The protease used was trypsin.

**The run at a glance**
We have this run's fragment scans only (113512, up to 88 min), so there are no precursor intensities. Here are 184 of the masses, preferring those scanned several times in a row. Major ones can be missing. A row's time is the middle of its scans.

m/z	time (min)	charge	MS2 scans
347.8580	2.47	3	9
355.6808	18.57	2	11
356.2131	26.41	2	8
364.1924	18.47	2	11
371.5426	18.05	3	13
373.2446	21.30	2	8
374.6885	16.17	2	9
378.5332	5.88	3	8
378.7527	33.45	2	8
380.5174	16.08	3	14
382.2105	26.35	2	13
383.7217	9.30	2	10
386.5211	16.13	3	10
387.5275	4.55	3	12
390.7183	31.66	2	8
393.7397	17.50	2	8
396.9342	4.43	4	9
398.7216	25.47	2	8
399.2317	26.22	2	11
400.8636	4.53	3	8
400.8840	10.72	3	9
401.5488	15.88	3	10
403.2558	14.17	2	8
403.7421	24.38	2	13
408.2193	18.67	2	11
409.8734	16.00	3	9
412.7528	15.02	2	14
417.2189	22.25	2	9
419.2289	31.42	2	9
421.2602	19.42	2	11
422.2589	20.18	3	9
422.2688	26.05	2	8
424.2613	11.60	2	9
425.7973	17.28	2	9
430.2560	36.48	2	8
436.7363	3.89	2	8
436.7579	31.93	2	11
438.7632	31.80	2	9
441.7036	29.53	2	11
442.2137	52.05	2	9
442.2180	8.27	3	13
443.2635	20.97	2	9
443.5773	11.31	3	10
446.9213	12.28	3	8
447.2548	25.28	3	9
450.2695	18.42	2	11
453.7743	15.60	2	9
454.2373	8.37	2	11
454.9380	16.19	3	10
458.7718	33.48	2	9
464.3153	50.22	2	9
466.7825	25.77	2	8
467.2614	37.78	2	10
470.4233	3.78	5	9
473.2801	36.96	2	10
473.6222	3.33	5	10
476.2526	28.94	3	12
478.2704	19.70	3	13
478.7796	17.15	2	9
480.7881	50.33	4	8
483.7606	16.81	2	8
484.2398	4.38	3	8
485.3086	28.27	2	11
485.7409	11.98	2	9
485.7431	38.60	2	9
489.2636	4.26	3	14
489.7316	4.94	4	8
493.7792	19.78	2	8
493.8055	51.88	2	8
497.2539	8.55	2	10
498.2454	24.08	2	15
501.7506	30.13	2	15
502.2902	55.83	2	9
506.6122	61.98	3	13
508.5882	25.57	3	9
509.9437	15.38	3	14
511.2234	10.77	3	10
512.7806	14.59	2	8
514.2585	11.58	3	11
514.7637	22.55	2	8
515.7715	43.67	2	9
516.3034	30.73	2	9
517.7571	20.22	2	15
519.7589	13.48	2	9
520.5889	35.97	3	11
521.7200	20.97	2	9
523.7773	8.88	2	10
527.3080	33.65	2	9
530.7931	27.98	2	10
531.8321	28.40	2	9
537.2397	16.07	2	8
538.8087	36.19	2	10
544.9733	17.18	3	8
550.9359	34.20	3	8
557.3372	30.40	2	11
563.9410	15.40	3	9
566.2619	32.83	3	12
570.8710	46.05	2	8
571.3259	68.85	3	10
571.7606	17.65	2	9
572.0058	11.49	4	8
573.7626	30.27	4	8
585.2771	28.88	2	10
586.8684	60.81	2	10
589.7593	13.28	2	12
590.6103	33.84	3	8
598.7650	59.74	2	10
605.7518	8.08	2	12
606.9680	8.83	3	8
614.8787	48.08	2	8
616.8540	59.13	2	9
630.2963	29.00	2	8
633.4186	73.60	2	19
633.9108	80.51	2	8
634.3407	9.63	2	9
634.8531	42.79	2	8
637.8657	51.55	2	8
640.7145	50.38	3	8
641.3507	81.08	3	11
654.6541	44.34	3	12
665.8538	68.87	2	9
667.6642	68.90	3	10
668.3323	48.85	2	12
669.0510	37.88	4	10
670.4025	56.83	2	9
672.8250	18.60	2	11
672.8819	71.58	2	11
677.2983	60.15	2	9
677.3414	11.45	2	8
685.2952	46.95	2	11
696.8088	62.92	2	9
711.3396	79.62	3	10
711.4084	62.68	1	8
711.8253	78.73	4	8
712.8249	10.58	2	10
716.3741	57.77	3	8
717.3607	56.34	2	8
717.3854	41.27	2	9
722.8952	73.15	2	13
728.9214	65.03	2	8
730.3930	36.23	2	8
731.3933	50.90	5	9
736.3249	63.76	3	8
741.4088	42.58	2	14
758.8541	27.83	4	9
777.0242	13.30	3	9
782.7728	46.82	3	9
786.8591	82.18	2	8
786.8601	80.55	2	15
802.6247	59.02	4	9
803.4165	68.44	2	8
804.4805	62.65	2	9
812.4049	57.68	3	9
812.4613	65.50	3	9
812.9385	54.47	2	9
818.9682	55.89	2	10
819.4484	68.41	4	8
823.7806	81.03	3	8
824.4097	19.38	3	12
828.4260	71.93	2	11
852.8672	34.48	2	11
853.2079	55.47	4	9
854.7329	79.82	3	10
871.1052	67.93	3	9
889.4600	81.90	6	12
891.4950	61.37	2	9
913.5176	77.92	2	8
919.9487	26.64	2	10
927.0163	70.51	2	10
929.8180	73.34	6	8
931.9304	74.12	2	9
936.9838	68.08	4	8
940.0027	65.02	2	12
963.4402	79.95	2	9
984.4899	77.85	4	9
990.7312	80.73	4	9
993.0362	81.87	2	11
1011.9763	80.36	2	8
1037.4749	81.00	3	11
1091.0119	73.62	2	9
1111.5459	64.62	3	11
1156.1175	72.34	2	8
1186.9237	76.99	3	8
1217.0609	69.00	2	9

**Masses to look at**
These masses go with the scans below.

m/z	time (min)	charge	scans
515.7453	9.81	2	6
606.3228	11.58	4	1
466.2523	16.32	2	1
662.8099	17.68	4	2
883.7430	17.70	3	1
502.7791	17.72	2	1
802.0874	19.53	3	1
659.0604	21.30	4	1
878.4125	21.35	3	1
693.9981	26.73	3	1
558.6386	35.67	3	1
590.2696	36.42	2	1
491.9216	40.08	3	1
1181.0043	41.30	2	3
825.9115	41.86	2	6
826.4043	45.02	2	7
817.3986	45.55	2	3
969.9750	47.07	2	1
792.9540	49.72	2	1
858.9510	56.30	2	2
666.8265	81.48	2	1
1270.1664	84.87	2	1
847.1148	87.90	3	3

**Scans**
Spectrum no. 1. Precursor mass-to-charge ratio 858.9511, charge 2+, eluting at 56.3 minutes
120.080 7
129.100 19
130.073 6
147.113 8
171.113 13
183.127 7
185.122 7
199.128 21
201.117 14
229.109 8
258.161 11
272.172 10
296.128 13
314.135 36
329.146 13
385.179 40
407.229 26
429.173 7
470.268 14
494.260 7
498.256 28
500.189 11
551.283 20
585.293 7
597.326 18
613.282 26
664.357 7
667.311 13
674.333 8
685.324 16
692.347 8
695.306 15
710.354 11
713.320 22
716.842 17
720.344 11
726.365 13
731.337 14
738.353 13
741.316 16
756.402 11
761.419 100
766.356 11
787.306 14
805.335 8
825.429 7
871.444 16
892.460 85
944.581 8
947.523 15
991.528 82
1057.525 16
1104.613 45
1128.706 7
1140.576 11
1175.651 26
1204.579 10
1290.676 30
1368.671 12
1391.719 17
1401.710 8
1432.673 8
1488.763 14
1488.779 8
Assignment: IDPTDALVMPIGSPYK, 99%
Fragment ions: 147.113 [y(1)+]; 171.113 [int. IG]; 314.135 [int. DPT]; 407.229 [y(3)+]; 494.260 [y(4)+]; 498.256 [int. PTDAL]; 551.283 [y(5)+]; 597.326 [int. PTDALV]; 613.282 [b(6)+]; 726.365 [b(7)+]; 761.419 [y(7)+]; 825.429 [b(8)+]; 892.460 [y(8)+]; 991.528 [y(9)+]; 1104.613 [y(10)+]; 1175.651 [y(11)+]; 1290.676 [y(12)+]; 1391.719 [y(13)+]; 1488.779 [y(14)+]

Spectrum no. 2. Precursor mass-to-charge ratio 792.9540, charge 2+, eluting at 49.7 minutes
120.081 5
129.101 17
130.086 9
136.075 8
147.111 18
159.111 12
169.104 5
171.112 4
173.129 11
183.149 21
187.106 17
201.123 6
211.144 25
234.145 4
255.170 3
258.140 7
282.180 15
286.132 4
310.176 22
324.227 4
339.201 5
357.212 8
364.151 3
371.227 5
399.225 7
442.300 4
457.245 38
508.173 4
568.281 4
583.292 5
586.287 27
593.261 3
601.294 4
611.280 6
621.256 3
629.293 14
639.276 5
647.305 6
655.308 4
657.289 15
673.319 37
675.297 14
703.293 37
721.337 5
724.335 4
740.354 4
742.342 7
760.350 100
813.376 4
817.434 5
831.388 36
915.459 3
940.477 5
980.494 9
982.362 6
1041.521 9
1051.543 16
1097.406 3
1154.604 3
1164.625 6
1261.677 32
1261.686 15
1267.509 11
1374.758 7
Assignment: LPLPIAYNEQVLSK, 99%
Fragment ions: 129.101 [y(1)-H2O+]; 130.086 [y(1)-NH3+]; 136.075 [imm Y]; 147.111 [y(1)+]; 183.149 [a(2)+]; 211.144 [b(2)+]; 234.145 [y(2)+]; 282.180 [int. PIA]; 324.227 [b(3)+]; 817.434 [y(7)+]; 980.494 [y(8)+]; 1051.543 [y(9)+]; 1164.625 [y(10)+]; 1261.677 [y(11)+]; 1374.758 [y(12)+]
Likely also present: SVDELTSLSDYVTR, 2+, precursor 792.89. Ions: 187.106 [b(2)+]; 740.354 [y(6)+]; 940.477 [y(8)+]; 1041.521 [y(9)+]; 1154.604 [y(10)+]

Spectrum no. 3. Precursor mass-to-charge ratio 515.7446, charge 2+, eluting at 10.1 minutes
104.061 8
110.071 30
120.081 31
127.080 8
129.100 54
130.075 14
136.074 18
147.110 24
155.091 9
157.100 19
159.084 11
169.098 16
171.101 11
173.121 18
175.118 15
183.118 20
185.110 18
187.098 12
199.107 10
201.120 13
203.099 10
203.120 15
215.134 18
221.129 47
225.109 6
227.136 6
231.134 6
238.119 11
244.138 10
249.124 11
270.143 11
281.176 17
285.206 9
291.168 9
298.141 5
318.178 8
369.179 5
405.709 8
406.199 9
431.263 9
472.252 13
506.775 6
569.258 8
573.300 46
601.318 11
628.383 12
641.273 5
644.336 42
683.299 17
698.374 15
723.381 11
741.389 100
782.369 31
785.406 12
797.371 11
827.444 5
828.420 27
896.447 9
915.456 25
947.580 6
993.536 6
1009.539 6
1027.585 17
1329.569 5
Assignment: TFVNYDGSK, 99%
Fragment ions: 120.081 [imm F]; 136.074 [imm Y]; 147.110 [y(1)+]; 221.129 [a(2)+]; 249.124 [b(2)+]; 291.168 [y(3)+]; 406.199 [y(4)+]; 569.258 [y(5)+]; 683.299 [y(6)+]; 782.369 [y(7)+]

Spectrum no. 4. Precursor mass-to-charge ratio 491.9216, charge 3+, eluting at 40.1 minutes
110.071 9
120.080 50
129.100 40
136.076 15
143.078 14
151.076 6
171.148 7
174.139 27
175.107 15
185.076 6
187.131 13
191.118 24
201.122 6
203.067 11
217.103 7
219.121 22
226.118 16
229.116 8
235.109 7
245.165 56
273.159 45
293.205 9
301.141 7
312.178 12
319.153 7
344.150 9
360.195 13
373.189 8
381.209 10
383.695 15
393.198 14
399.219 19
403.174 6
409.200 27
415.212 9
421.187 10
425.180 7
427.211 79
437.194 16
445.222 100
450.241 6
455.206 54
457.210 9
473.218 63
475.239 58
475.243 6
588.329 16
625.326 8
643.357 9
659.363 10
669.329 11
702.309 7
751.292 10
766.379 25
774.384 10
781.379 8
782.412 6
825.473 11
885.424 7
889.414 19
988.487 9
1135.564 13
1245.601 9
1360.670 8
Assignment: LPQFVDDAIYHR, 99%
Fragment ions: 110.071 [imm H]; 120.080 [imm F]; 136.076 [imm Y]; 312.178 [y(2)+]; 475.243 [y(3)+]; 588.329 [y(4)+]; 659.363 [y(5)+]; 774.384 [y(6)+]; 889.414 [y(7)+]; 988.487 [y(8)+]; 1135.564 [y(9)+]; 1245.601 [y(10)-H2O+]; 1360.670 [y(11)+]

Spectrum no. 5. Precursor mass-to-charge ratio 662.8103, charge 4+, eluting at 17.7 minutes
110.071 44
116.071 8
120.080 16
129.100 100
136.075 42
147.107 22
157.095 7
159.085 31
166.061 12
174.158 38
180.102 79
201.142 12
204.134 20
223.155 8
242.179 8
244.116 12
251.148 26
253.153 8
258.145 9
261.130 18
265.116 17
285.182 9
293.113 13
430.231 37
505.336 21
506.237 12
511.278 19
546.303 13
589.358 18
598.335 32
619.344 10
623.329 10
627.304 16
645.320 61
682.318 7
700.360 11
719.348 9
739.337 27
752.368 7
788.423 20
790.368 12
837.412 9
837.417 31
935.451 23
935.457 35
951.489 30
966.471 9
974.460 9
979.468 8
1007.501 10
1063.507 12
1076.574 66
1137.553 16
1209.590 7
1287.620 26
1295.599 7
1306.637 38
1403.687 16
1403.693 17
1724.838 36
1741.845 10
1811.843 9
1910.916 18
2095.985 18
Assignment: LM[Oxidation]YEGQWPSHPTAAGAPVGHDPEGK, 99%
Fragment ions: 110.071 [imm H]; 136.075 [imm Y]; 204.134 [y(2)+]; 261.130 [b(2)+]; 430.231 [y(4)+]; 506.237 [int. PVGHD]; 682.318 [y(6)+]; 739.337 [y(7)+]; 935.457 [y(9)+]; 1063.507 [y(11)+]; 1306.637 [y(14)+]; 1403.693 [y(15)+]; 1724.838 [y(18)+]; 1910.916 [y(19)+]; 2095.985 [y(21)+]

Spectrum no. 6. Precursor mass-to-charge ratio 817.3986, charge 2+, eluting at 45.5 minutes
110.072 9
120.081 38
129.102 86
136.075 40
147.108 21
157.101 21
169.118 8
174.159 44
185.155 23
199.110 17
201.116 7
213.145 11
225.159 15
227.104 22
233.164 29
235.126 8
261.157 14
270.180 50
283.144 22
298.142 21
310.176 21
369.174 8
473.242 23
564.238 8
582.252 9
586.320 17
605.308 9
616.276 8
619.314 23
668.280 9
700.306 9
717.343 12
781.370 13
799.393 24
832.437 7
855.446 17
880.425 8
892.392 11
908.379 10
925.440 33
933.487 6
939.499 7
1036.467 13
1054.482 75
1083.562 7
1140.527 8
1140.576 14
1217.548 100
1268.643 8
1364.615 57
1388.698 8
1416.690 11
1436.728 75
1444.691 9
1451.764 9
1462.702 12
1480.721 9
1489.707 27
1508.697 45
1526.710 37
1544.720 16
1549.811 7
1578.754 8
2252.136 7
Assignment: GVIFYENGGQ[Ammonia-loss]LYYK, 40% / GVIFYEN[Ammonia-loss]GGQLYYK, 30%
The peaks do not settle the modification site.
Fragment ions for the leading candidate: 120.081 [imm F]; 129.102 [a(2)+]; 136.075 [imm Y]; 270.180 [b(3)+]; 310.176 [y(2)+]; 473.242 [y(3)+]; 586.320 [y(4)+]; 880.425 [b(8)+]; 925.440 [y(8)+]; 1036.467 [y(9)-H2O+]; 1054.482 [y(9)+]; 1217.548 [y(10)+]; 1364.615 [y(11)+]

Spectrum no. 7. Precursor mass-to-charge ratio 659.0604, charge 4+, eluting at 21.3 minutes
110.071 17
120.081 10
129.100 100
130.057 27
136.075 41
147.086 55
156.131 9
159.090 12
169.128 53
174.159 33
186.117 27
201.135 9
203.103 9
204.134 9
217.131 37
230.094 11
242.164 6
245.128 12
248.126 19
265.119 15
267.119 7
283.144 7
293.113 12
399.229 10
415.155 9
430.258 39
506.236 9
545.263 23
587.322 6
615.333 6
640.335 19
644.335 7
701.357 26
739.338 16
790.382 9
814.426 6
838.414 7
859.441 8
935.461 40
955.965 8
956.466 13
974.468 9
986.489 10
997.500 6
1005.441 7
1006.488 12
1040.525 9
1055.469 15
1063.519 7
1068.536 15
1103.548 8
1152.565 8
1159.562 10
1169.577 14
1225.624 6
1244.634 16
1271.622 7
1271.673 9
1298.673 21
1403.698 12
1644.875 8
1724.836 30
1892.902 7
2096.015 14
Assignment: LMYEGQWPSHPTAAGAPVGHDPEGK isolated at M+1, 95%
Fragment ions: 110.071 [imm H]; 136.075 [imm Y]; 159.090 [imm W]; 204.134 [y(2)+]; 245.128 [b(2)+]; 506.236 [int. PVGHD]; 545.263 [y(5)+]; 739.338 [y(7)+]; 838.414 [y(8)+]; 935.461 [y(9)+]; 955.965 [y(19)++]; 956.466 [y(19)++ 13C]; 1005.441 [b(8)+]; 1006.488 [y(10)+]; 1063.519 [y(11)+]; 1403.698 [y(15)+]; 1724.836 [y(18)+]; 1892.902 [y(19)-H2O+]; 2096.015 [y(21)+]

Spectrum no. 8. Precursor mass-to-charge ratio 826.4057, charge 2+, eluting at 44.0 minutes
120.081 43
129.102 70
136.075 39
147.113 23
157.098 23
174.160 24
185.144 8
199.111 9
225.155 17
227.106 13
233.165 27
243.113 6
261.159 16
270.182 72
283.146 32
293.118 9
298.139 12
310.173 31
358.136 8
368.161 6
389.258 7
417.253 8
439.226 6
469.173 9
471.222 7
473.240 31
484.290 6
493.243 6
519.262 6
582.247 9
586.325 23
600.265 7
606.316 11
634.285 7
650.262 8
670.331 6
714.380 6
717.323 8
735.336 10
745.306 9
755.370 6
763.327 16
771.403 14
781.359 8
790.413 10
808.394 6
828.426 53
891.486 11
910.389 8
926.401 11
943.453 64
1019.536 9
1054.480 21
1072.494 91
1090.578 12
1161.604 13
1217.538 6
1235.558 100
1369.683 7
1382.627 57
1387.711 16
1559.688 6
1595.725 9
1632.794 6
Assignment: GVIFYEN[Deamidated]GGQLYYK, 99%
Fragment ions: 120.081 [imm F]; 129.102 [a(2)+]; 136.075 [imm Y]; 147.113 [y(1)+]; 157.098 [b(2)+]; 233.165 [int. IF-CO]; 261.159 [int. IF]; 270.182 [b(3)+]; 310.173 [y(2)+]; 358.136 [int. N[Deamidated]GGQ]; 389.258 [a(4)+]; 417.253 [b(4)+]; 473.240 [y(3)+]; 586.325 [y(4)+]; 714.380 [y(5)+]; 771.403 [y(6)+]; 828.426 [y(7)+]; 943.453 [y(8)+]; 1054.480 [y(9)-H2O+]; 1072.494 [y(9)+]; 1217.538 [y(10)-H2O+]; 1235.558 [y(10)+]; 1382.627 [y(11)+]

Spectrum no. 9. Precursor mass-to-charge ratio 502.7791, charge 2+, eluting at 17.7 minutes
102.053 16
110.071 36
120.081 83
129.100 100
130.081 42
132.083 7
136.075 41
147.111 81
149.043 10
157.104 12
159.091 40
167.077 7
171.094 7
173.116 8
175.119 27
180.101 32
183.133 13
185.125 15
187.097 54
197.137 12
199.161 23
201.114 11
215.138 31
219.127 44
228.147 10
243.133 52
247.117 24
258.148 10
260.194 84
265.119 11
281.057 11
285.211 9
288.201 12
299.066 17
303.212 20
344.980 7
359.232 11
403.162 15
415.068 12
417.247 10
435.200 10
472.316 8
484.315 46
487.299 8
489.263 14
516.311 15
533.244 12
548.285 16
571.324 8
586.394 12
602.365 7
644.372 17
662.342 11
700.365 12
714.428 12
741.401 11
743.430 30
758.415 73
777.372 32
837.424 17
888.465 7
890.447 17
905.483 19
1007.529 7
Assignment: VFNQVEIR, 99%
Fragment ions: 120.081 [imm F]; 175.119 [y(1)+]; 288.201 [y(2)+]; 417.247 [y(3)+]; 516.311 [y(4)+]; 644.372 [y(5)+]; 758.415 [y(6)+]; 888.465 [y(7)-NH3+]; 905.483 [y(7)+]

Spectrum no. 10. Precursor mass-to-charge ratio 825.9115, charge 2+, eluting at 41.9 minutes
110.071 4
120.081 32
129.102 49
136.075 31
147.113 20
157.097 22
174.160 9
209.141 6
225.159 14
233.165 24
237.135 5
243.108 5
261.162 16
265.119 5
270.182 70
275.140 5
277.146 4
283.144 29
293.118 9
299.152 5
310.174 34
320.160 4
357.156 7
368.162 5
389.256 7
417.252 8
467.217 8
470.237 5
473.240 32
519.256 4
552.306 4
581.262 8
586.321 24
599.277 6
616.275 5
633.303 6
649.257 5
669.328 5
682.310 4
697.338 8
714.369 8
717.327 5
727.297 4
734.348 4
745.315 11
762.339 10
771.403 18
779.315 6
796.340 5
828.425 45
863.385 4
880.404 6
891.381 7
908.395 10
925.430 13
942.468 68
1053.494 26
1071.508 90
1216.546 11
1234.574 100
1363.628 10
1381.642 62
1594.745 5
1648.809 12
Relative to scan 8, the neutral mass is about 0.99 Da lighter. The peaks in common include that scan's b(3)+, b(4)+, y(1)+, y(2)+, y(3)+, y(4)+, y(6)+ and y(7)+. Moved by the same mass: that scan's y(8)+ to 942.468, y(9)+ to 1071.508, y(10)+ to 1234.574, y(11)+ to 1381.642.
Assignment: GVIFYENGGQLYYK, 99%
Fragment ions: 120.081 [imm F]; 129.102 [a(2)+]; 136.075 [imm Y]; 147.113 [y(1)+]; 157.097 [b(2)+]; 233.165 [int. IF-CO]; 243.108 [int. GGQ]; 261.162 [int. IF]; 270.182 [b(3)+]; 310.174 [y(2)+]; 389.256 [a(4)+]; 417.252 [b(4)+]; 473.240 [y(3)+]; 586.321 [y(4)+]; 771.403 [y(6)+]; 828.425 [y(7)+]; 863.385 [b(8)-NH3+]; 942.468 [y(8)+]; 1053.494 [y(9)-H2O+]; 1071.508 [y(9)+]; 1234.574 [y(10)+]; 1363.628 [y(11)-H2O+]; 1381.642 [y(11)+]

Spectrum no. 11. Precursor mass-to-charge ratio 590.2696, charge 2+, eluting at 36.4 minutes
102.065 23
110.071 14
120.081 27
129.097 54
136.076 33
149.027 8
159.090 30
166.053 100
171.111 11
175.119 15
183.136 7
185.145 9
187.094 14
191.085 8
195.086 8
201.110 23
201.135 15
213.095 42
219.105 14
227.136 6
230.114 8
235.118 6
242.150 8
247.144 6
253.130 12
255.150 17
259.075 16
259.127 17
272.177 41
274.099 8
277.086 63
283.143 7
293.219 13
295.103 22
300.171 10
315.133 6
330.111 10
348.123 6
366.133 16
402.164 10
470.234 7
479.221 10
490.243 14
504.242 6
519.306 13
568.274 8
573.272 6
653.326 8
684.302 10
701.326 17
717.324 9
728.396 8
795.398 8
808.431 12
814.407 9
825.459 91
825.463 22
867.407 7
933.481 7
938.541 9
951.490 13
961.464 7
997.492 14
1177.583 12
Assignment: WLSGEQLAEM[Oxidation], 99%
Fragment ions: 159.090 [imm W]; 166.053 [y(1)+]; 272.177 [a(2)+]; 277.086 [y(2)-H2O+]; 300.171 [b(2)+]; 315.133 [int. GEQ]; 348.123 [y(3)-H2O+]; 366.133 [y(3)+]; 402.164 [int. SGEQ]; 479.221 [y(4)+]; 573.272 [b(5)+]; 684.302 [b(6)-NH3+]; 701.326 [b(6)+]; 814.407 [b(7)+]

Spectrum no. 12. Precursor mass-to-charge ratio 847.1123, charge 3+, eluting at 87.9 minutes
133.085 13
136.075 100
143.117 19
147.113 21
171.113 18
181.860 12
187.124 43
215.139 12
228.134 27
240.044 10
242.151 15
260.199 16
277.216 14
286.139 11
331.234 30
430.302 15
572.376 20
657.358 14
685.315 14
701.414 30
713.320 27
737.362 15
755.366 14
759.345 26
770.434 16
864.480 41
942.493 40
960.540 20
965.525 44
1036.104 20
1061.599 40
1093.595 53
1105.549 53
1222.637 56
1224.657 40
Assignment: VAGITTNIGDYLVEGATYEAAVALK, 99%
Fragment ions: 136.075 [imm Y]; 143.117 [a(2)+]; 147.113 [y(1)+]; 171.113 [b(2)+]; 215.139 [int. IT]; 228.134 [b(3)+]; 242.151 [int. AGI]; 260.199 [y(2)+]; 286.139 [int. IGD]; 331.234 [y(3)+]; 430.302 [y(4)+]; 572.376 [y(6)+]; 657.358 [b(7)+]; 701.414 [y(7)+]; 770.434 [b(8)+]; 864.480 [y(8)+]; 942.493 [b(10)+]; 965.525 [y(9)+]; 1093.595 [y(11)+]; 1105.549 [b(11)+]; 1222.637 [y(12)+]

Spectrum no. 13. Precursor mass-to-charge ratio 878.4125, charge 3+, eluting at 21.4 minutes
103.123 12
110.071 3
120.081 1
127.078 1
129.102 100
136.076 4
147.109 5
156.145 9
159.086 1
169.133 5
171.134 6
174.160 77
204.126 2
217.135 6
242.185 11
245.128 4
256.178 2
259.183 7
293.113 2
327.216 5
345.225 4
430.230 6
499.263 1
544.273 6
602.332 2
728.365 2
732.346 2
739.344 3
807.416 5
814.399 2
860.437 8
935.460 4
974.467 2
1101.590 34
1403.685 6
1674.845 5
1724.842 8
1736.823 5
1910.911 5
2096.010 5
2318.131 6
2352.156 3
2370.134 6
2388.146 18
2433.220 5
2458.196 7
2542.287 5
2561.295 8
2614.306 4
Assignment: LMYEGQWPSHPTAAGAPVGHDPEGK isolated at M+1, 90%
Fragment ions: 110.071 [imm H]; 129.102 [y(1)-H2O+]; 136.076 [imm Y]; 217.135 [a(2)+]; 245.128 [b(2)+]; 430.230 [y(4)+]; 739.344 [y(7)+]; 814.399 [y(17)++]; 935.460 [y(9)+]; 1403.685 [y(15)+]; 1724.842 [y(18)+]; 1910.911 [y(19)+]; 2096.010 [y(21)+]; 2370.134 [y(23)-H2O+]; 2388.146 [y(23)+]

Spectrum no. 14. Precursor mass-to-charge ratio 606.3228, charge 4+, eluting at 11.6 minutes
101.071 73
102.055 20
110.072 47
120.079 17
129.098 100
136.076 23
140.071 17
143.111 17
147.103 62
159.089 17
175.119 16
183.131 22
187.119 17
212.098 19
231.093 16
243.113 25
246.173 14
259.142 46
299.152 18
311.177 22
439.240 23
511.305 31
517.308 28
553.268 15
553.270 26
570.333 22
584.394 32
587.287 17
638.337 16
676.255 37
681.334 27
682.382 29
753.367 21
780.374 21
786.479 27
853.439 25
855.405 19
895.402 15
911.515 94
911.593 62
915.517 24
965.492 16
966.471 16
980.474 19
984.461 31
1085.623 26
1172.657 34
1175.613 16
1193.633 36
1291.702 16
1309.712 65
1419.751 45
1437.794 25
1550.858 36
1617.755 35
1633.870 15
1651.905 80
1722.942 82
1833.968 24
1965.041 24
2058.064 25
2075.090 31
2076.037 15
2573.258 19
Assignment: QTVQNQATLQHSGLESDKPLVK isolated at M+1, 90%
Fragment ions: 101.071 [a(1)+]; 102.055 [imm E]; 110.072 [imm H]; 553.270 [b(5)-H2O+]; 681.334 [b(6)-H2O+]; 786.479 [y(7)+]; 915.517 [y(8)+]; 1085.623 [y(10)+]; 1172.657 [y(11)+]; 1291.702 [y(12)-H2O+]; 1309.712 [y(12)+]; 1419.751 [y(13)-H2O+]; 1550.858 [y(14)+]; 1651.905 [y(15)+]; 1722.942 [y(16)+]; 1833.968 [y(17)-NH3+]; 1965.041 [y(18)+]; 2075.090 [y(19)-H2O+]

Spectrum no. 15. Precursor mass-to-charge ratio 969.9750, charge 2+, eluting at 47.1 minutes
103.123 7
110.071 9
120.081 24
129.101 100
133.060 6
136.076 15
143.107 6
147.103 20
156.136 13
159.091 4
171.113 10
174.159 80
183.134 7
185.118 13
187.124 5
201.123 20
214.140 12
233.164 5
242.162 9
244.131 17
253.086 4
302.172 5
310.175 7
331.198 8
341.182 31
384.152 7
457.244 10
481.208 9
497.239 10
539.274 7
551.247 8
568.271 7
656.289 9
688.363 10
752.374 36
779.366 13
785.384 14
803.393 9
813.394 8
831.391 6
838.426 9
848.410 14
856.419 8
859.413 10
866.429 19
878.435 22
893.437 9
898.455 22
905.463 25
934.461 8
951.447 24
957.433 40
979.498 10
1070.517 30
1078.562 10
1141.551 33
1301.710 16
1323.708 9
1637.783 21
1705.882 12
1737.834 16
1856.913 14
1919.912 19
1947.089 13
Assignment: SITPDGNLAIGDNDVFYK, 90%
Fragment ions: 120.081 [imm F]; 129.101 [y(1)-H2O+]; 136.076 [imm Y]; 201.123 [b(2)+]; 302.172 [b(3)+]; 310.175 [y(2)+]; 384.152 [int. PDGN]; 457.244 [y(3)+]; 497.239 [int. PDGNL]; 568.271 [int. PDGNLA]; 785.384 [y(6)+]; 957.433 [y(8)+]; 1070.517 [y(9)+]; 1141.551 [y(10)+]; 1637.783 [y(15)+]

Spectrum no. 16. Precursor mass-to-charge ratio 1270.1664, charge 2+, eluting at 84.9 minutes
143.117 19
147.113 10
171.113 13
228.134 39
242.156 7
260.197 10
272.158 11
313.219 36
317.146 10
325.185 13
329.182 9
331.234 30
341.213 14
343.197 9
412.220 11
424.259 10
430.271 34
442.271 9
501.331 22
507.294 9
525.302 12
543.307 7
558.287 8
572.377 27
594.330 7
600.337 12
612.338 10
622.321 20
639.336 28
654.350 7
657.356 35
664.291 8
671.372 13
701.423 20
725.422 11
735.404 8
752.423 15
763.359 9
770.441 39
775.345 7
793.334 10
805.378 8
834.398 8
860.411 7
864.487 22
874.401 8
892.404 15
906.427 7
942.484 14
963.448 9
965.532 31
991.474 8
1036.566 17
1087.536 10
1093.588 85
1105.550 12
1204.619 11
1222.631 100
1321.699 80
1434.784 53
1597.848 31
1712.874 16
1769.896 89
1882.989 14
The same neutral mass as scan 12, in a different charge state, but 3 min earlier. Shared peaks include that scan's y(2)+, y(3)+, y(6)+, y(7)+, y(8)+, y(9)+, y(11)+ and y(12)+.
Assignment: VAGITTNIGDYLVEGATYEAAVALK, 99%
Fragment ions: 143.117 [a(2)+]; 147.113 [y(1)+]; 171.113 [b(2)+]; 228.134 [b(3)+]; 260.197 [y(2)+]; 272.158 [int. GIT]; 317.146 [int. TTN]; 329.182 [int. TNI]; 331.234 [y(3)+]; 343.197 [int. AGIT]; 424.259 [b(5)-H2O+]; 525.302 [b(6)-H2O+]; 572.377 [y(6)+]; 657.356 [b(7)+]; 701.423 [y(7)+]; 752.423 [b(8)-H2O+]; 770.441 [b(8)+]; 864.487 [y(8)+]; 942.484 [b(10)+]; 965.532 [y(9)+]; 1036.566 [y(10)+]; 1087.536 [b(11)-H2O+]; 1093.588 [y(11)+]; 1105.550 [b(11)+]; 1204.619 [y(12)-H2O+]; 1222.631 [y(12)+]; 1321.699 [y(13)+]; 1434.784 [y(14)+]; 1597.848 [y(15)+]; 1712.874 [y(16)+]; 1769.896 [y(17)+]; 1882.989 [y(18)+]

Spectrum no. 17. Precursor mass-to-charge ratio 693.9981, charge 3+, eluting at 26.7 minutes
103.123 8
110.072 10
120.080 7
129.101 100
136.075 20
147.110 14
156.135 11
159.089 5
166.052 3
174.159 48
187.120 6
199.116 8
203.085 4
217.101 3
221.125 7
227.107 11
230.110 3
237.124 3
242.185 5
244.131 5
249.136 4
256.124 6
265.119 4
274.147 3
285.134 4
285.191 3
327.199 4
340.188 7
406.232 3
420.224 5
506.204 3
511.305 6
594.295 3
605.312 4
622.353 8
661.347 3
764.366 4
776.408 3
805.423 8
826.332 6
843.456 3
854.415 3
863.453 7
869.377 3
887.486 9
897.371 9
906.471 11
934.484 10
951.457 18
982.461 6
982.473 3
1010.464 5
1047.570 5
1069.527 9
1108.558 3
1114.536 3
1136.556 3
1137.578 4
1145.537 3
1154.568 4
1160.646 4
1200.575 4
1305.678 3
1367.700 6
Assignment: DSEDKHNALYTISGQWSK isolated at M+1, 99%
Fragment ions: 110.072 [imm H]; 129.101 [y(1)-H2O+]; 136.075 [imm Y]; 147.110 [y(1)+]; 159.089 [imm W]; 420.224 [y(3)+]; 605.312 [y(5)+]; 805.423 [y(7)+]; 826.332 [b(7)+]; 869.377 [a(8)+]; 897.371 [b(8)+]; 906.471 [y(8)+]; 982.461 [a(9)+]; 982.473 [y(17)++]; 1010.464 [b(9)+]; 1069.527 [y(9)+]; 1367.700 [y(12)+]

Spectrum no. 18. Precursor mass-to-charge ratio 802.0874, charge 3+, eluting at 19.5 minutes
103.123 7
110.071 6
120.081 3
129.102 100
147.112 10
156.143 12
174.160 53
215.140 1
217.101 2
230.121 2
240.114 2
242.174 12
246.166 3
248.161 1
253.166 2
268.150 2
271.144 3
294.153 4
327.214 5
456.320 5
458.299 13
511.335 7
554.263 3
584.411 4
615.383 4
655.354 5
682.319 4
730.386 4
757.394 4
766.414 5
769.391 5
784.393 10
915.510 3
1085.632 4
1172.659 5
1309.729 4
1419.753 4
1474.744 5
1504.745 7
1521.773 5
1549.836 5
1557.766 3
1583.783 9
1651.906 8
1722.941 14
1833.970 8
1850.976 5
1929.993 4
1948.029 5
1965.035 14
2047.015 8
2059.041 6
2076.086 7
Assignment: [Gln->pyro-Glu]-QTVQNQATLQHSGLESDKPLVK, 99%
Fragment ions: 110.071 [imm H]; 129.102 [y(1)-H2O+]; 147.112 [y(1)+]; 456.320 [y(4)+]; 554.263 [b(5)+]; 584.411 [y(5)+]; 655.354 [y(12)++]; 682.319 [b(6)+]; 915.510 [y(8)+]; 1085.632 [y(10)+]; 1172.659 [y(11)+]; 1309.729 [y(12)+]; 1419.753 [y(13)-H2O+]; 1651.906 [y(15)+]; 1722.941 [y(16)+]; 1833.970 [y(17)-NH3+]; 1850.976 [y(17)+]; 1948.029 [y(18)-NH3+]; 1965.035 [y(18)+]; 2076.086 [y(19)-NH3+]

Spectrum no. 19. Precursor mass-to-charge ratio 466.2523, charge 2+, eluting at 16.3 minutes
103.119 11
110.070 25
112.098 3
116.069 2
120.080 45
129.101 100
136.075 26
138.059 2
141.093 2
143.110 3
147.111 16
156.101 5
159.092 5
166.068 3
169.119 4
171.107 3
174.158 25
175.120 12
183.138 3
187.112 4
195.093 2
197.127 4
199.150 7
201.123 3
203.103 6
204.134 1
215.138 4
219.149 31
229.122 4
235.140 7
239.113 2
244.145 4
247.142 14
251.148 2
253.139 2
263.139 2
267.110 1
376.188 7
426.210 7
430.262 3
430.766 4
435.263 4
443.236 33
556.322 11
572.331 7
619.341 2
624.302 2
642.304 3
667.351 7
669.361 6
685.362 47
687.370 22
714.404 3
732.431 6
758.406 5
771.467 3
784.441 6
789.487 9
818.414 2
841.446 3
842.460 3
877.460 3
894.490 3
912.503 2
Assignment: FVEIPGNR, 99%
Fragment ions: 120.080 [imm F]; 175.120 [y(1)+]; 219.149 [a(2)+]; 247.142 [b(2)+]; 376.188 [b(3)+]; 426.210 [y(4)-NH3+]; 443.236 [y(4)+]; 556.322 [y(5)+]; 667.351 [y(6)-H2O+]; 685.362 [y(6)+]; 784.441 [y(7)+]

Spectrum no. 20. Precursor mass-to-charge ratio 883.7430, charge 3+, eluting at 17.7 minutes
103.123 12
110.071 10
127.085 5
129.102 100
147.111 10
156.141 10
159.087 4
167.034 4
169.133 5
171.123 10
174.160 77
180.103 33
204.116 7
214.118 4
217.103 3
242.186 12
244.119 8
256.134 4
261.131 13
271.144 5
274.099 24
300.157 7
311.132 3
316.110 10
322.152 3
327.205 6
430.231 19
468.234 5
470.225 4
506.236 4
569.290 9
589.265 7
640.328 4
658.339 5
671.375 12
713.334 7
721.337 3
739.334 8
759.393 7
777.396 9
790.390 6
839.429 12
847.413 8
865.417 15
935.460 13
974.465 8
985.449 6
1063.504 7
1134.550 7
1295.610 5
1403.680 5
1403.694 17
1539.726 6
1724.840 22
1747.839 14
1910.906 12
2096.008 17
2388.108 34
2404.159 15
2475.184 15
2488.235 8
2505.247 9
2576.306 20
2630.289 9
Assignment: LM[Oxidation]YEGQWPSHPTAAGAPVGHDPEGK isolated at M+1, 85%
Fragment ions: 110.071 [imm H]; 129.102 [y(1)-H2O+]; 147.111 [y(1)+]; 261.131 [b(2)+]; 322.152 [int. PSH]; 430.231 [y(4)+]; 468.234 [y(9)++]; 506.236 [int. PVGHD]; 721.337 [y(7)-H2O+]; 739.334 [y(7)+]; 935.460 [y(9)+]; 1063.504 [y(11)+]; 1134.550 [y(12)+]; 1403.694 [y(15)+]; 1724.840 [y(18)+]; 1910.906 [y(19)+]; 2096.008 [y(21)+]; 2388.108 [y(23)+]

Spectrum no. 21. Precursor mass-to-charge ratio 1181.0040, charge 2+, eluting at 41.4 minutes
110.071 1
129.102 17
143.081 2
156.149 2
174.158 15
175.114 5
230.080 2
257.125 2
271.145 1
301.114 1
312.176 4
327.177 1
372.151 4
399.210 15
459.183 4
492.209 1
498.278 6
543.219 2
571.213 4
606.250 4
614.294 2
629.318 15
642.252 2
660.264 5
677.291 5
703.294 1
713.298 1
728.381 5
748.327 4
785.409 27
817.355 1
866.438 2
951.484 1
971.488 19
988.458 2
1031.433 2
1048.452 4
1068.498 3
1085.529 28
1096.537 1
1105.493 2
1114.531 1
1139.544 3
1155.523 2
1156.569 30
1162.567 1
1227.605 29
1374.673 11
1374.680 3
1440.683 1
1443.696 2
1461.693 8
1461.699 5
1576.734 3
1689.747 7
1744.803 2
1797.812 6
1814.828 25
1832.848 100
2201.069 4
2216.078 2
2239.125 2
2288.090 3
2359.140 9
Assignment: unassigned

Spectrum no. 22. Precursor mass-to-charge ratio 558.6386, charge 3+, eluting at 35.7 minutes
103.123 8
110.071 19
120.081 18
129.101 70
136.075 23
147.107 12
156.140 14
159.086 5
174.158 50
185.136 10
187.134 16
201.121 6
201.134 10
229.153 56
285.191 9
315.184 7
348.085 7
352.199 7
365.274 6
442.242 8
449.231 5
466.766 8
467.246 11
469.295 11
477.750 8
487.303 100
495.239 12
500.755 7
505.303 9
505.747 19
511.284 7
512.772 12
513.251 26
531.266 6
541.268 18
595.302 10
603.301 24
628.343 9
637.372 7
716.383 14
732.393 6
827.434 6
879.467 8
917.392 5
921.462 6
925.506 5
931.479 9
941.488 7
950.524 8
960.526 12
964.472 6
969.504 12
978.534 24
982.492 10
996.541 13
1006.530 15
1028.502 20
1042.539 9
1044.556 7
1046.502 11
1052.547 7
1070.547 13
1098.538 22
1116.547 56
Assignment: TIHYILSQLYQHR isolated at M+2, 70%
Fragment ions: 110.071 [imm H]; 136.075 [imm Y]; 352.199 [b(3)+]; 603.301 [y(4)+]; 628.343 [b(5)+]; 716.383 [y(5)+]; 931.479 [y(7)+]; 1044.556 [y(8)+]

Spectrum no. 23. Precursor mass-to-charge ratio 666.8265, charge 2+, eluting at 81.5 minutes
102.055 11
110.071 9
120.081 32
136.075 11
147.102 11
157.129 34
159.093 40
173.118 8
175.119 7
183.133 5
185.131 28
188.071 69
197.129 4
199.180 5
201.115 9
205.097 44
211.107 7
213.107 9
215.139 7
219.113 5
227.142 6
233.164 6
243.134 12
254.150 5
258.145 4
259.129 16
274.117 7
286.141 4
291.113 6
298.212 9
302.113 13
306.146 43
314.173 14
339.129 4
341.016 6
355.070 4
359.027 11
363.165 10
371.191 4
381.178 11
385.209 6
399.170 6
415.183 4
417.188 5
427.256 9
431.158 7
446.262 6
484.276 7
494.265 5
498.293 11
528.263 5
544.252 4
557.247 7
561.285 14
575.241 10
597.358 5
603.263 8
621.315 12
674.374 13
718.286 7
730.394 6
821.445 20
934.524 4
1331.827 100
Assignment: AILEAVDWETW, 99%
Fragment ions: 102.055 [imm E]; 159.093 [imm W]; 185.131 [b(2)+]; 205.097 [y(1)+]; 286.141 [int. AVD]; 298.212 [b(3)+]; 306.146 [y(2)+]; 314.173 [int. LEA]; 415.183 [int. EAVD]; 427.256 [b(4)+]; 431.158 [int. DWE]; 498.293 [b(5)+]; 597.358 [b(6)+]; 718.286 [y(5)-H2O+]

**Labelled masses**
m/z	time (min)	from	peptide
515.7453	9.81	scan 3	TFVNYDGSK
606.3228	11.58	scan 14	QTVQNQATLQHSGLESDKPLVK isolated at M+1
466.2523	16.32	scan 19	FVEIPGNR
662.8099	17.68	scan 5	LM[Oxidation]YEGQWPSHPTAAGAPVGHDPEGK
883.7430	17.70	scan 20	LM[Oxidation]YEGQWPSHPTAAGAPVGHDPEGK isolated at M+1
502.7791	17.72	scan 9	VFNQVEIR
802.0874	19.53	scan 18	[Gln->pyro-Glu]-QTVQNQATLQHSGLESDKPLVK
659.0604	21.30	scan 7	LMYEGQWPSHPTAAGAPVGHDPEGK isolated at M+1
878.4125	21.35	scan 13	LMYEGQWPSHPTAAGAPVGHDPEGK isolated at M+1
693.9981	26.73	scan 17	DSEDKHNALYTISGQWSK isolated at M+1
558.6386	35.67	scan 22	TIHYILSQLYQHR isolated at M+2 (uncertain)
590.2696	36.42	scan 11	WLSGEQLAEM[Oxidation]
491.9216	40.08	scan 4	LPQFVDDAIYHR
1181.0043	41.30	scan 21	unknown
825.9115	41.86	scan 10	GVIFYENGGQLYYK
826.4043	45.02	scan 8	GVIFYEN[Deamidated]GGQLYYK
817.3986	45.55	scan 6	GVIFYENGGQ[Ammonia-loss]LYYK (only a guess)
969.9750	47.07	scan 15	SITPDGNLAIGDNDVFYK
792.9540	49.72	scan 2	LPLPIAYNEQVLSK
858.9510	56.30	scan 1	IDPTDALVMPIGSPYK
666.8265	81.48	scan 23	AILEAVDWETW
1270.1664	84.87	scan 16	VAGITTNIGDYLVEGATYEAAVALK
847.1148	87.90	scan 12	VAGITTNIGDYLVEGATYEAAVALK